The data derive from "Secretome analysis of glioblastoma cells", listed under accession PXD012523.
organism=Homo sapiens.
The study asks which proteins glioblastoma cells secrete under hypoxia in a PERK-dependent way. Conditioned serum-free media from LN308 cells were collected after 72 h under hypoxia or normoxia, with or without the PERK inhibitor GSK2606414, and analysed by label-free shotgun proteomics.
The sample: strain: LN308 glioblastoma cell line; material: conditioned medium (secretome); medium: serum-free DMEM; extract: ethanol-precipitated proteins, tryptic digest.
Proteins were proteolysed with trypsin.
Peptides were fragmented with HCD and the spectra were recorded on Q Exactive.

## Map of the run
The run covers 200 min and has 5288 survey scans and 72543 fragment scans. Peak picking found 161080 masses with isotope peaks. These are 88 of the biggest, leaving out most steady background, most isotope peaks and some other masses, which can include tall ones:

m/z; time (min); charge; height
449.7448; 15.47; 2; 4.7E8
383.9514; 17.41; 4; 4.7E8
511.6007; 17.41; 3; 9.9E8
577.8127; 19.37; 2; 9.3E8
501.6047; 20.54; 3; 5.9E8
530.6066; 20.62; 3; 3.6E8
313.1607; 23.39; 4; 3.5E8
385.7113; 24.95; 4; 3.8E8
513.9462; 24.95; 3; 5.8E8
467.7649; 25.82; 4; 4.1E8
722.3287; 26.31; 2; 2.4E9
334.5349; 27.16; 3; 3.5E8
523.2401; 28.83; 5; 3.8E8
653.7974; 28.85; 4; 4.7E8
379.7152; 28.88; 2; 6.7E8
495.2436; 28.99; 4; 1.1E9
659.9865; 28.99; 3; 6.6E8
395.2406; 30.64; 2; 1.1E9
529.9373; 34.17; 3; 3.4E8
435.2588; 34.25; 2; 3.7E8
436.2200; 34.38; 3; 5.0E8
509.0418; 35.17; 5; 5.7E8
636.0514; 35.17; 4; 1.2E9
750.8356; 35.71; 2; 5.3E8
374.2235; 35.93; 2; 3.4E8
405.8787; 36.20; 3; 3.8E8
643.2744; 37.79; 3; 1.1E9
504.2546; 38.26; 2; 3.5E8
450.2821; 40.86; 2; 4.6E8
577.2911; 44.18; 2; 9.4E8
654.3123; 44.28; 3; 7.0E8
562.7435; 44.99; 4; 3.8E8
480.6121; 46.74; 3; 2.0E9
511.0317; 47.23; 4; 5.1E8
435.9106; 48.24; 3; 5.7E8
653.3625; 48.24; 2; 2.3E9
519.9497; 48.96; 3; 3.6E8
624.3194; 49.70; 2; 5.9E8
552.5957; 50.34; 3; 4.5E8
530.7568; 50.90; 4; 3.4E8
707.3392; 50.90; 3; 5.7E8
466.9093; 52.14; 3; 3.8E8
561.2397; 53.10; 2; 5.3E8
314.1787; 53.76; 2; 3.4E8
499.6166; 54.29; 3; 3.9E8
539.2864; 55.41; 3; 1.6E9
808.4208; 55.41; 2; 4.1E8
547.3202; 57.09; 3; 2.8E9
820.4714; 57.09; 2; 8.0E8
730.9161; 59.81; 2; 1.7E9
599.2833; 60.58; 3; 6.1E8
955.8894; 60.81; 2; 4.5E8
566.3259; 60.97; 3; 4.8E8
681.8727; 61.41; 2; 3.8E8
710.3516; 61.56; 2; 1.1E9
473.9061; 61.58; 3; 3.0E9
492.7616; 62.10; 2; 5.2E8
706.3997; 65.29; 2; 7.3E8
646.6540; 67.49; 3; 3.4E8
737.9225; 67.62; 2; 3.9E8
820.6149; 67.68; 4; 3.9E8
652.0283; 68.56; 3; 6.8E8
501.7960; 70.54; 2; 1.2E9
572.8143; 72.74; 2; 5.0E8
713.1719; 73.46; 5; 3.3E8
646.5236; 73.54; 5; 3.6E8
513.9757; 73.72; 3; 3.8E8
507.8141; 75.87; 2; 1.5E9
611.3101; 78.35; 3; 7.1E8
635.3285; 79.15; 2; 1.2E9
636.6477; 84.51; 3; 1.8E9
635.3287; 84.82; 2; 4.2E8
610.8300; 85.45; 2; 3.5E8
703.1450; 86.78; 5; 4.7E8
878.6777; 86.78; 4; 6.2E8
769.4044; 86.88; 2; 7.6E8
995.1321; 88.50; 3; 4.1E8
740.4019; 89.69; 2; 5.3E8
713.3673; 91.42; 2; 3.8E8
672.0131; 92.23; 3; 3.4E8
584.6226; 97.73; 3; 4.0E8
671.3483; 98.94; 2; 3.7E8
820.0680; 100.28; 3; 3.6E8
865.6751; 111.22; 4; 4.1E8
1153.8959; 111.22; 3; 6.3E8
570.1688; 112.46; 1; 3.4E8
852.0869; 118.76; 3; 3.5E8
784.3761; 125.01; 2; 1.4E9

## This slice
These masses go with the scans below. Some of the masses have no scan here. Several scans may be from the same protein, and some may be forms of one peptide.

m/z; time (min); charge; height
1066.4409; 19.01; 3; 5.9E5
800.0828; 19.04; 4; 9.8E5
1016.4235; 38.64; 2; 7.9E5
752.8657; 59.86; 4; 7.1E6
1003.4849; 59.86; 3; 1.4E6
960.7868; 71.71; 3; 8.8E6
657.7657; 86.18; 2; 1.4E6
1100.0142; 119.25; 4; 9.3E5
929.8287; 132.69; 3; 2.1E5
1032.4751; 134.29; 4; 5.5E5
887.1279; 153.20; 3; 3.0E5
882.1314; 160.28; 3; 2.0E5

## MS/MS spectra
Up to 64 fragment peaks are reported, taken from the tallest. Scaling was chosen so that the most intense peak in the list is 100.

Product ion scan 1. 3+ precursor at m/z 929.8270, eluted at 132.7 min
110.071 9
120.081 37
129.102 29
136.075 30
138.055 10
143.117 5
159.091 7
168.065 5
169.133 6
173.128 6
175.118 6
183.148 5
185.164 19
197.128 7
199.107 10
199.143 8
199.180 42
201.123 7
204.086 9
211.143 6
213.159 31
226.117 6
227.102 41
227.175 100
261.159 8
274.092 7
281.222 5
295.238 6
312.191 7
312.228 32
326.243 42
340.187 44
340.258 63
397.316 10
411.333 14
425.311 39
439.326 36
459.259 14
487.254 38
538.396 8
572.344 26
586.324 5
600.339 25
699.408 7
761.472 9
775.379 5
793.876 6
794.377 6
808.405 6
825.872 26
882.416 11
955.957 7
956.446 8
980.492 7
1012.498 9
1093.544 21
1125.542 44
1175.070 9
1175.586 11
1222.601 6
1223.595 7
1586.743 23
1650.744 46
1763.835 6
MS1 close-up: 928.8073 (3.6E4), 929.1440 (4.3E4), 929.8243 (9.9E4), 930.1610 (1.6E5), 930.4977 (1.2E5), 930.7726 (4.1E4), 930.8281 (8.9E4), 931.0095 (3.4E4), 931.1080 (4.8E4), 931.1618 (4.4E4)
Sequence: ILIVVPEIFLPSEDEC[+57.0215]GDVLVM[+15.9949]RK
ID confidence: 0.90
Matched peaks: 120.081 = imm(F); 129.102 = y1-H2O; 169.133 = internal-VP-CO; 183.148 = internal-LP-CO; 185.164 = internal-IV-CO; 197.128 = internal-VP; 199.107 = internal-PE-CO; 199.143 = internal-VV; 199.180 = a2; 211.143 = internal-LP; 213.159 = internal-IV; 227.102 = internal-PE; 227.175 = b2; 261.159 = internal-IF; 312.228 = internal-IVV; 326.243 = internal-LIV; 340.187 = internal-PEI; 340.258 = b3; 411.333 = a4; 425.311 = internal-LIVV; 439.326 = b4; 459.259 = internal-VLVM[+15.9949]; 487.254 = internal-PEIF; 538.396 = b5; 600.339 = internal-PEIFL; 761.472 = y6; 793.876 = y14-CH4SO++; 794.377 = y14-CH4SO++ isotope; 825.872 = y14++; 882.416 = y15++; 955.957 = y16++; 980.492 = y17-CH4SO++; 1012.498 = y17++; 1093.544 = y9; 1125.542 = y19++; 1175.070 = y20++; 1222.601 = y10; 1223.595 = y10 isotope; 1586.743 = y14-CH4SO; 1650.744 = y14; 1763.835 = y15

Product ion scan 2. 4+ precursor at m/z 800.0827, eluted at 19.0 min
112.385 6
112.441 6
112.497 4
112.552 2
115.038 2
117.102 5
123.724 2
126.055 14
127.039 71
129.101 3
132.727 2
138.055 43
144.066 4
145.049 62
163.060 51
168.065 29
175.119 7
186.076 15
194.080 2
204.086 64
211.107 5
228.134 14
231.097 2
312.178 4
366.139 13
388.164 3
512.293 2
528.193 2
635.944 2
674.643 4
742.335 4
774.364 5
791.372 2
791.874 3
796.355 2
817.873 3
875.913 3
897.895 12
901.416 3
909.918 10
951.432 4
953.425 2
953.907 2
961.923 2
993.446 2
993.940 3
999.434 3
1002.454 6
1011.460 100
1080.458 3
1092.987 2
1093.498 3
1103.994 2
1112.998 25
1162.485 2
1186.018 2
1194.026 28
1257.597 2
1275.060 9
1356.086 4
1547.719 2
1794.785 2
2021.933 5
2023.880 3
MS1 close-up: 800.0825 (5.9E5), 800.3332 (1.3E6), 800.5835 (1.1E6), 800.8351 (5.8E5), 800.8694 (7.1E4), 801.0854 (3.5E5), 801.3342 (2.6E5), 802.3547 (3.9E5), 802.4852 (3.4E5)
Sequence: VQC[+57.0215]SPGHYYN[+1378.4757]TSIHR
ID confidence: 0.90
Matched peaks: 138.055 = ox HexNAc fragment; 144.066 = ox HexNAc fragment; 168.065 = ox HexNAc-2H2O; 175.119 = y1; 186.076 = ox HexNAc-H2O; 204.086 = ox HexNAc; 211.107 = b2-NH3; 228.134 = b2; 312.178 = y2; 366.139 = ox HexHexNAc; 388.164 = b3; 512.293 = y4; 528.193 = ox Hex2HexNAc; 674.643 = Y1+++; 742.335 = Y2+++; 796.355 = y13++; 909.918 = Y0++; 1011.460 = Y1++; 1112.998 = Y2++; 1194.026 = Y3++; 1275.060 = Y4++; 1356.086 = Y5++

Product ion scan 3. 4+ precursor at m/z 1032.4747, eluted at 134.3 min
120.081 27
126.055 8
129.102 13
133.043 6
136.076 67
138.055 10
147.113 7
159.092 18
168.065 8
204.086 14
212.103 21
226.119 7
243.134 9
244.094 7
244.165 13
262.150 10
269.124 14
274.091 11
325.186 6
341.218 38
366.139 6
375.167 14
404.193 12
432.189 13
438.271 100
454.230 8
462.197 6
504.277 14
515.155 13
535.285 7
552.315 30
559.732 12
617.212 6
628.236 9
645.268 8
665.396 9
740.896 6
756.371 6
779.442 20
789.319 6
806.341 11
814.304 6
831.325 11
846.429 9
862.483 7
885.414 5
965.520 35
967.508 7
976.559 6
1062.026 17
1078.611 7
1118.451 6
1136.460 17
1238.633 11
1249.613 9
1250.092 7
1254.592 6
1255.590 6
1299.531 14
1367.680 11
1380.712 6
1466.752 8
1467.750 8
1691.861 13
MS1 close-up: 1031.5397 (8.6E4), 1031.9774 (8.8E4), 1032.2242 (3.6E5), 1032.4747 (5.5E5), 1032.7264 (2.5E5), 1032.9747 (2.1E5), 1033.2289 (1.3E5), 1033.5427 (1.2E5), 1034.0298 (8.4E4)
Sequence: QC[+57.0215]GGELGEFTGYIESPNYPGNYPAGVEC[+57.0215]IWNINPPPK with an M+2 precursor
ID confidence: 0.60
Lower-ranked matches: QC[+57.0215]GGELGEFTGYIESPN[+0.9840]YPGNYPAGVEC[+57.0215]IWNINPPPK with an M+1 precursor, 0.40
The extra dalton could be deamidation or an isotope peak.
Matched peaks (first sequence): 120.081 = imm(F); 129.102 = y1-H2O; 133.043 = imm(C(cam)); 136.076 = imm(Y); 147.113 = y1; 159.092 = imm(W); 212.103 = internal-PN; 226.119 = internal-PAG; 243.134 = internal-EL; 244.094 = internal-GGE; 244.165 = y2; 269.124 = internal-PGN; 325.186 = internal-INP; 341.218 = y3; 375.167 = internal-PNY; 432.189 = internal-NYPG; 438.271 = y4; 454.230 = internal-PAGVE; 462.197 = internal-SPNY; 515.155 = b5-NH3; 535.285 = y5-NH3; 552.315 = y5; 628.236 = b6-NH3; 645.268 = b6; 665.396 = y6; 779.442 = y7; 814.304 = b8-NH3; 831.325 = b8; 846.429 = y15++; 965.520 = y8; 1062.026 = y19++; 1078.611 = y9; 1118.451 = b11-H2O; 1136.460 = b11; 1238.633 = y10; 1299.531 = b12; 1367.680 = y11; 1466.752 = y12; 1467.750 = y12 isotope; 1691.861 = y15

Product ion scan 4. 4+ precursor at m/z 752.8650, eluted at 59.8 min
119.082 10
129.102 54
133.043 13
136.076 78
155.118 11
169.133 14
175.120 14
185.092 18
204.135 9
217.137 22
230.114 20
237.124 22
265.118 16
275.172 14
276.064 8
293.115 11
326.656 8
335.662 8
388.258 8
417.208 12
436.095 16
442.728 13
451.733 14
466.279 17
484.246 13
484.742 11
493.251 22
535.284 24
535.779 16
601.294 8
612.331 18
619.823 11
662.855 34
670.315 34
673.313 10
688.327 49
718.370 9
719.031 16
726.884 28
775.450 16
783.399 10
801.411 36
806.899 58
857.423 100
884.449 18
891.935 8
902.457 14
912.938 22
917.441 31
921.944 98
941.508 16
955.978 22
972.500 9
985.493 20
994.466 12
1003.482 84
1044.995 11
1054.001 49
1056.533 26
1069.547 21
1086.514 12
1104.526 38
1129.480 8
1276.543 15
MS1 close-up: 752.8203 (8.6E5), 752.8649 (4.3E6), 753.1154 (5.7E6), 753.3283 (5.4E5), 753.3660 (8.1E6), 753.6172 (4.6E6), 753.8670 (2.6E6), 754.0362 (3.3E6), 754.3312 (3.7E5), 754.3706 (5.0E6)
Sequence: KNSSPSSITTYETC[+57.0215]QTYERPIAFTAR
ID confidence: 0.99
Matched peaks: 133.043 = imm(C(cam)); 136.076 = imm(Y); 175.120 = y1; 185.092 = internal-SP; 230.114 = internal-QT; 237.124 = internal-TY-CO; 265.118 = internal-TY; 293.115 = internal-YE; 335.662 = b7-H2O++; 417.208 = b4; 442.728 = b9-H2O++; 451.733 = b9++; 466.279 = y8++; 493.251 = b10-H2O++; 601.294 = b6; 612.331 = y10++; 662.855 = y11++; 670.315 = b7-H2O; 688.327 = b7; 718.370 = y12-NH3++; 726.884 = y12++; 775.450 = y7; 783.399 = b8-H2O; 801.411 = b8; 806.899 = y13++; 857.423 = y14++; 884.449 = b9-H2O; 902.457 = b9; 912.938 = y15-H2O++; 921.944 = y15++; 985.493 = b10-H2O; 994.466 = y16-H2O++; 1003.482 = y16++; 1044.995 = y17-H2O++; 1054.001 = y17++; 1104.526 = y18++

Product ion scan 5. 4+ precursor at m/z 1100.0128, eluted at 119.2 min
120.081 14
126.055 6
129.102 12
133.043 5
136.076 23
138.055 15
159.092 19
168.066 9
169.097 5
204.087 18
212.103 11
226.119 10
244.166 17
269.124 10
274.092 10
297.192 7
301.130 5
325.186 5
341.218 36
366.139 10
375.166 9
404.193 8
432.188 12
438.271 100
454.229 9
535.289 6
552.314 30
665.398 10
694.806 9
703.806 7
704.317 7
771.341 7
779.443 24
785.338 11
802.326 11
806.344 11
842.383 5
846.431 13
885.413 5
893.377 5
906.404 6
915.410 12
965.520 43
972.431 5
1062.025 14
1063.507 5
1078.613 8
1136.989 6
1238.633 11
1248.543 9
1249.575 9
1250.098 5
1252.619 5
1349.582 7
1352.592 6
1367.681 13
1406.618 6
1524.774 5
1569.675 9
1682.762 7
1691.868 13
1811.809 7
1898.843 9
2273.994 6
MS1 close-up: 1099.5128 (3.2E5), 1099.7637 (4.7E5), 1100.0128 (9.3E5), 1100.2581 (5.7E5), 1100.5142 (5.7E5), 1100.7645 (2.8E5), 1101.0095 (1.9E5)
Sequence: NRQC[+57.0215]GGELGEFTGYIESPNYPGNYPAGVEC[+57.0215]IWNINPPPK with an M+2 precursor
ID confidence: 0.99
Matched peaks: 120.081 = imm(F); 129.102 = y1-H2O; 133.043 = imm(C(cam)); 136.076 = imm(Y); 159.092 = imm(W); 169.097 = internal-PA; 212.103 = internal-PN; 226.119 = internal-PAG; 244.166 = y2; 269.124 = internal-PGN; 301.130 = internal-WN; 325.186 = internal-INP; 341.218 = y3; 375.166 = internal-PNY; 432.188 = internal-NYPG; 438.271 = y4; 454.229 = internal-PAGVE; 535.289 = y5-NH3; 552.314 = y5; 665.398 = y6; 694.806 = b13-H2O++; 703.806 = b13++; 779.443 = y7; 785.338 = b14++; 802.326 = b7; 846.431 = y15++; 906.404 = b16++; 915.410 = b8; 965.520 = y8; 972.431 = b9; 1062.025 = y19++; 1078.613 = y9; 1136.989 = b20++; 1238.633 = y10; 1248.543 = b11; 1349.582 = b12; 1352.592 = b24++; 1367.681 = y11; 1406.618 = b13; 1569.675 = b14; 1682.762 = b15; 1691.868 = y15; 1811.809 = b16; 1898.843 = b17

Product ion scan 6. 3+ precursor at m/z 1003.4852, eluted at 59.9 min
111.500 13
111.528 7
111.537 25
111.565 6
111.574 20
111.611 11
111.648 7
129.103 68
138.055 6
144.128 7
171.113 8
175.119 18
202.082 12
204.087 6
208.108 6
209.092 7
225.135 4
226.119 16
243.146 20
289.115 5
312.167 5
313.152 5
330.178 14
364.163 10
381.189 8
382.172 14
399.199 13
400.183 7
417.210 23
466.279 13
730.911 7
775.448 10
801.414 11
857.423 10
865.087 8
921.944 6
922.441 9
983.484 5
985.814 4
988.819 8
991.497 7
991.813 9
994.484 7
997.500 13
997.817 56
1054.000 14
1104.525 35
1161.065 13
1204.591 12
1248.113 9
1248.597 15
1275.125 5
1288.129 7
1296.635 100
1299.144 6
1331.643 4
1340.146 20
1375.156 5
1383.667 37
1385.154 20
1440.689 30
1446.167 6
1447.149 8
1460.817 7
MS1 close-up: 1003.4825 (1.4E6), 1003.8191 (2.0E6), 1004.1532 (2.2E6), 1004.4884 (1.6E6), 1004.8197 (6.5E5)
Same neutral mass as scan 4, in a different charge state and at about the same time. Recurring here: scan 4's b8, y1, y7, y8++, y14++, y15++, y17++ and y18++.
Sequence: KNSSPSSITTYETC[+57.0215]QTYERPIAFTAR
ID confidence: 0.99
Matched peaks: 175.119 = y1; 202.082 = internal-NS; 225.135 = b2-H2O; 226.119 = b2-NH3; 243.146 = b2; 289.115 = internal-NSS; 312.167 = b3-H2O; 313.152 = b3-NH3; 330.178 = b3; 399.199 = b4-H2O; 400.183 = b4-NH3; 417.210 = b4; 466.279 = y8++; 775.448 = y7; 801.414 = b8; 857.423 = y14++; 921.944 = y15++; 922.441 = y15++ isotope; 994.484 = y16-H2O++; 997.817 = precursor-NH3+++; 1054.000 = y17++; 1104.525 = y18++; 1161.065 = y19++; 1204.591 = y20++; 1248.113 = y21++; 1288.129 = y22-NH3++; 1296.635 = y22++; 1331.643 = b23++; 1340.146 = y23++; 1375.156 = y24-NH3++; 1383.667 = y24++; 1440.689 = y25++

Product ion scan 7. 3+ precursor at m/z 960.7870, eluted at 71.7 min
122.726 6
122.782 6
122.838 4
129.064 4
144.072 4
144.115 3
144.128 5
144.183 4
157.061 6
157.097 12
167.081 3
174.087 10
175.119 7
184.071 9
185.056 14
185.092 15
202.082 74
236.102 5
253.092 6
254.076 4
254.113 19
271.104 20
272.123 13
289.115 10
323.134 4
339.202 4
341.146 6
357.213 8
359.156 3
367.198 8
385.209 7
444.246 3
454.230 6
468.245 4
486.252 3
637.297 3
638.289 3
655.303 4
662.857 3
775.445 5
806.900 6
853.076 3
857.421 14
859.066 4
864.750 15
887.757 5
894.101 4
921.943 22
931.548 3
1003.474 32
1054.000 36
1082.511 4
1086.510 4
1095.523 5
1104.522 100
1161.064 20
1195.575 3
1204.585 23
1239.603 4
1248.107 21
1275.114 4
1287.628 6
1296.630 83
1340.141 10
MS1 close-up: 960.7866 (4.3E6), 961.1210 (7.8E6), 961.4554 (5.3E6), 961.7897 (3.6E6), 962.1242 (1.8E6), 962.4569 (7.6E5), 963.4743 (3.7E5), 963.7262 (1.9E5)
Against scan 4, the neutral mass is about 128.09 Da lighter. Shared peaks include that scan's y7, y11++, y13++, y14++, y15++, y16++, y17++ and y18++. Moved by the same mass: scan 4's b4 to 289.115 (b3 here).
Sequence: NSSPSSITTYETC[+57.0215]QTYERPIAFTAR
ID confidence: 0.99
Matched peaks: 157.097 = internal-SP-CO; 167.081 = internal-SP-H2O; 174.087 = a2; 175.119 = y1; 184.071 = b2-H2O; 185.056 = b2-NH3; 185.092 = internal-SP; 202.082 = b2; 254.113 = internal-SSP-H2O; 271.104 = b3-H2O; 272.123 = internal-SSP; 289.115 = b3; 359.156 = internal-SSPS; 385.209 = internal-PSSI; 655.303 = b7-H2O; 662.857 = y11++; 775.445 = y7; 806.900 = y13++; 857.421 = y14++; 864.750 = y22+++; 921.943 = y15++; 931.548 = y8; 1003.474 = y16++; 1054.000 = y17++; 1095.523 = y18-H2O++; 1104.522 = y18++; 1161.064 = y19++; 1195.575 = y20-H2O++; 1204.585 = y20++; 1248.107 = y21++; 1287.628 = y22-H2O++; 1296.630 = y22++; 1340.141 = y23++

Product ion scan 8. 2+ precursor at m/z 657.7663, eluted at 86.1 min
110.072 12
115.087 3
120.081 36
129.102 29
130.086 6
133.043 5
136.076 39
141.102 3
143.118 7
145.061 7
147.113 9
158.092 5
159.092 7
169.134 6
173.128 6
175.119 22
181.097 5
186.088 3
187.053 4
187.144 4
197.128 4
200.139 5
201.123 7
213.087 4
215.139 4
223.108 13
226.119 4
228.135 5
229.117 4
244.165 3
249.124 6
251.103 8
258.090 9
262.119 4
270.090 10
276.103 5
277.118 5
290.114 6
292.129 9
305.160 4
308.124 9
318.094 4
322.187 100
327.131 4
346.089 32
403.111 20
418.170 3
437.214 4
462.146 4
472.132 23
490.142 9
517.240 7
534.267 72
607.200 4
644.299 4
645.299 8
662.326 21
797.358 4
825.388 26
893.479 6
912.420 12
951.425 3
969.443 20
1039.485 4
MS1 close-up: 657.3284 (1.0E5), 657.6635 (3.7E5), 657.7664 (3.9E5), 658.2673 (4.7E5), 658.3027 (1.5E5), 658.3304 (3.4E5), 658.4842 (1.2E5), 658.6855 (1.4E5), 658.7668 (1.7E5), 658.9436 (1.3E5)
Sequence: C[+39.9949]AMGSYQPDFR
ID confidence: 0.70
Matched peaks: 120.081 = imm(F); 136.076 = imm(Y); 145.061 = internal-GS; 158.092 = y1-NH3; 175.119 = y1; 187.053 = a2; 213.087 = internal-PD; 223.108 = internal-SY-CO; 226.119 = internal-QP; 251.103 = internal-SY; 258.090 = internal-MGS-H2O; 276.103 = internal-MGS; 290.114 = internal-GSY-H2O; 292.129 = internal-YQ; 305.160 = y2-NH3; 308.124 = internal-GSY; 318.094 = a3; 322.187 = y2; 346.089 = b3; 403.111 = b4; 437.214 = y3; 462.146 = a5; 472.132 = b5-H2O; 490.142 = b5; 517.240 = y4-NH3; 534.267 = y4; 645.299 = y5-NH3; 662.326 = y5; 825.388 = y6; 912.420 = y7; 951.425 = y8-H2O; 969.443 = y8

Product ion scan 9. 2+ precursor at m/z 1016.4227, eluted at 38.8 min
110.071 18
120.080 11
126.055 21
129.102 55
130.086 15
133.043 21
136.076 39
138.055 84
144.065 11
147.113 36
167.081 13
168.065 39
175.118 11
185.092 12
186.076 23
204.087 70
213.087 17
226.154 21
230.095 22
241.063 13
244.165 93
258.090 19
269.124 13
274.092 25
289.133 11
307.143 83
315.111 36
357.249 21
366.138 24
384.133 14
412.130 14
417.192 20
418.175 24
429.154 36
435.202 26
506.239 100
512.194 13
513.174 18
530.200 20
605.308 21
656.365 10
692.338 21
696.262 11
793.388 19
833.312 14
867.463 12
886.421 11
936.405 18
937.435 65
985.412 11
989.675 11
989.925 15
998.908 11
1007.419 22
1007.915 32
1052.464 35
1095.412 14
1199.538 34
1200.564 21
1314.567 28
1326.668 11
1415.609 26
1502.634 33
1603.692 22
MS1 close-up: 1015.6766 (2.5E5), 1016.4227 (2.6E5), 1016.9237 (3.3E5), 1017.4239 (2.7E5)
Sequence: C[+57.0215]PGNTSTDFDGSTSVAQC[+57.0215]K
ID confidence: 0.99
Matched peaks: 120.080 = imm(F); 129.102 = y1-H2O; 130.086 = y1-NH3; 133.043 = a1; 147.113 = y1; 230.095 = a2; 258.090 = b2; 269.124 = internal-PGN; 289.133 = y2-H2O; 307.143 = y2; 315.111 = b3; 412.130 = b4-NH3; 417.192 = y3-H2O; 418.175 = y3-NH3; 429.154 = b4; 435.202 = y3; 506.239 = y4; 512.194 = b5-H2O; 513.174 = b5-NH3; 530.200 = b5; 605.308 = y5; 692.338 = y6; 793.388 = y7; 833.312 = b8; 936.405 = y18++; 937.435 = y9; 1007.419 = precursor-H2O++; 1007.915 = precursor-NH3++; 1052.464 = y10; 1095.412 = b10; 1199.538 = y11; 1314.567 = y12; 1415.609 = y13; 1502.634 = y14; 1603.692 = y15

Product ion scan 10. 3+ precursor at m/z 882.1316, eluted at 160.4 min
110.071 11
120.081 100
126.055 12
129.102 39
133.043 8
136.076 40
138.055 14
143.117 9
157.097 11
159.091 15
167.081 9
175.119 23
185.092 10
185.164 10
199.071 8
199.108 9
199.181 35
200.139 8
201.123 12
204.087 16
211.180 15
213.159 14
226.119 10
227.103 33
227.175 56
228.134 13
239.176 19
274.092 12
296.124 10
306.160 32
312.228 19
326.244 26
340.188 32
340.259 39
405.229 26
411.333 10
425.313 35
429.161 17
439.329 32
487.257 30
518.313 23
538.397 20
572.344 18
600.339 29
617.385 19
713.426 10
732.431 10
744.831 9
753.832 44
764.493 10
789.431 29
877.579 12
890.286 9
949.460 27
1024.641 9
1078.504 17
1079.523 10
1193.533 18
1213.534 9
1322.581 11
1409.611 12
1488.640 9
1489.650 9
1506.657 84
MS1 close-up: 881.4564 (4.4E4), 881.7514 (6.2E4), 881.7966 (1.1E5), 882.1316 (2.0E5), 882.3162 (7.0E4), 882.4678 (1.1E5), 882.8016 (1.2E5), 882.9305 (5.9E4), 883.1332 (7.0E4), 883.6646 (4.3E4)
Sequence: ILIVVPEIFLPSEDEC[+57.0215]GDVLVMR with an M+1 precursor
ID confidence: 0.99
Matched peaks: 120.081 = imm(F); 133.043 = imm(C(cam)); 157.097 = internal-PS-CO; 167.081 = internal-PS-H2O; 175.119 = y1; 185.092 = internal-PS; 185.164 = internal-IV-CO; 199.108 = internal-PE-CO; 199.181 = a2; 213.159 = internal-IV; 227.103 = internal-PE; 227.175 = b2; 306.160 = y2; 312.228 = internal-IVV; 326.244 = internal-LIV; 340.188 = internal-PEI; 340.259 = b3; 405.229 = y3; 411.333 = a4; 425.313 = internal-LIVV; 429.161 = internal-PSED; 439.329 = b4; 487.257 = internal-PEIF; 518.313 = y4; 538.397 = b5; 600.339 = internal-PEIFL; 617.385 = y5; 744.831 = y13-H2O++; 753.832 = y13++; 764.493 = b7; 789.431 = y7; 877.579 = b8; 949.460 = y8; 1024.641 = b9; 1078.504 = y9; 1193.533 = y10; 1322.581 = y11; 1409.611 = y12; 1488.640 = y13-H2O; 1489.650 = y13-H2O isotope; 1506.657 = y13

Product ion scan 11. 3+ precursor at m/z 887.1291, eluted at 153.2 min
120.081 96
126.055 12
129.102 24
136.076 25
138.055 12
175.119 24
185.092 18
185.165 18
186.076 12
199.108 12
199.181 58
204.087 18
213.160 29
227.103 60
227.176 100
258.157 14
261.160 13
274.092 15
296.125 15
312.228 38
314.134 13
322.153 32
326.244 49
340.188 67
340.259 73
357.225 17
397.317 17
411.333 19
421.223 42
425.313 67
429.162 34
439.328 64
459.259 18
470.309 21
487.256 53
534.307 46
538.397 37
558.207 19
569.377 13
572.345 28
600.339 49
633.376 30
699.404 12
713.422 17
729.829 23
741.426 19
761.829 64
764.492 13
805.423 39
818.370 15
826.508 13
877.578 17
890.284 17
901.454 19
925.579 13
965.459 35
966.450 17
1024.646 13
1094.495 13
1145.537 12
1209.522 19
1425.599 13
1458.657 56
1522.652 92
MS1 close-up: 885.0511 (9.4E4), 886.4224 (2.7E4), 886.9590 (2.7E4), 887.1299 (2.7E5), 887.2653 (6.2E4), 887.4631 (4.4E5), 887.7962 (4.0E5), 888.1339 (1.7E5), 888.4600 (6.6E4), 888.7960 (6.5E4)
Against scan 1, the neutral mass is about 128.09 Da lighter. The peaks in common include scan 1's b2, b3, b4 and b5. Shifted by that mass, divided by the ion's charge: that scan's y6 to 633.376 (y5 here), y9 to 965.459 (y8 here), y10 to 1094.495 (y9 here), y14 to 1522.652 (y13 here), y14++ to 761.829 (y13++ here).
Sequence: ILIVVPEIFLPSEDEC[+57.0215]GDVLVM[+15.9949]R
ID confidence: 0.99
Matched peaks: 120.081 = imm(F); 175.119 = y1; 185.092 = internal-PS; 185.165 = internal-IV-CO; 199.108 = internal-PE-CO; 199.181 = a2; 213.160 = internal-IV; 227.103 = internal-PE; 227.176 = b2; 258.157 = y2-CH4SO; 261.160 = internal-IF; 296.125 = internal-PSE-H2O; 312.228 = internal-IVV; 314.134 = internal-PSE; 322.153 = y2; 326.244 = internal-LIV; 340.188 = internal-PEI; 340.259 = b3; 357.225 = y3-CH4SO; 411.333 = a4; 421.223 = y3; 425.313 = internal-LIVV; 429.162 = internal-PSED; 439.328 = b4; 470.309 = y4-CH4SO; 487.256 = internal-PEIF; 534.307 = y4; 538.397 = b5; 558.207 = internal-PSEDE; 569.377 = y5-CH4SO; 600.339 = internal-PEIFL; 633.376 = y5; 729.829 = y13-CH4SO++; 741.426 = y7-CH4SO; 761.829 = y13++; 764.492 = b7; 805.423 = y7; 818.370 = y14++; 877.578 = b8; 901.454 = y8-CH4SO; 965.459 = y8; 1024.646 = b9; 1094.495 = y9; 1209.522 = y10; 1425.599 = y12; 1458.657 = y13-CH4SO; 1522.652 = y13

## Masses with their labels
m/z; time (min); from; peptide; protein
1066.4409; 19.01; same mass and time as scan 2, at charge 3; VQC[+57.0215]SPGHYYN[+1378.4757]TSIHR; SCUBE3
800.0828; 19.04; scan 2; VQC[+57.0215]SPGHYYN[+1378.4757]TSIHR; SCUBE3
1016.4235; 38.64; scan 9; C[+57.0215]PGNTSTDFDGSTSVAQC[+57.0215]K; SCUBE3
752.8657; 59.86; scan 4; KNSSPSSITTYETC[+57.0215]QTYERPIAFTAR; SCUBE3
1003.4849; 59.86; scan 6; KNSSPSSITTYETC[+57.0215]QTYERPIAFTAR; SCUBE3
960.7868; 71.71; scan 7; NSSPSSITTYETC[+57.0215]QTYERPIAFTAR; SCUBE3
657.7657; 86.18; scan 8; C[+39.9949]AMGSYQPDFR (uncertain); SCUBE3, if the peptide is right
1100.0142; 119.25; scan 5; NRQC[+57.0215]GGELGEFTGYIESPNYPGNYPAGVEC[+57.0215]IWNINPPPK with an M+2 precursor; SCUBE3
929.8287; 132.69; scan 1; ILIVVPEIFLPSEDEC[+57.0215]GDVLVM[+15.9949]RK; SCUBE3
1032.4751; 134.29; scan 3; QC[+57.0215]GGELGEFTGYIESPNYPGNYPAGVEC[+57.0215]IWNINPPPK with an M+2 precursor (uncertain); SCUBE3
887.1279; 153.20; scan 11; ILIVVPEIFLPSEDEC[+57.0215]GDVLVM[+15.9949]R; SCUBE3
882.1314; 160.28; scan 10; ILIVVPEIFLPSEDEC[+57.0215]GDVLVMR with an M+1 precursor; SCUBE3

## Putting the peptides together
- Scans 1, 2, 3, 4, 5, 6, 7, 9, 10 and 11: 8 peptides of Signal peptide, CUB and EGF-like domain-containing protein 3 (SCUBE3, Q8IX30). These scans cover residues 747-761, 782-839 and 842-890 of its 993 residues. Scan 8 may belong here too.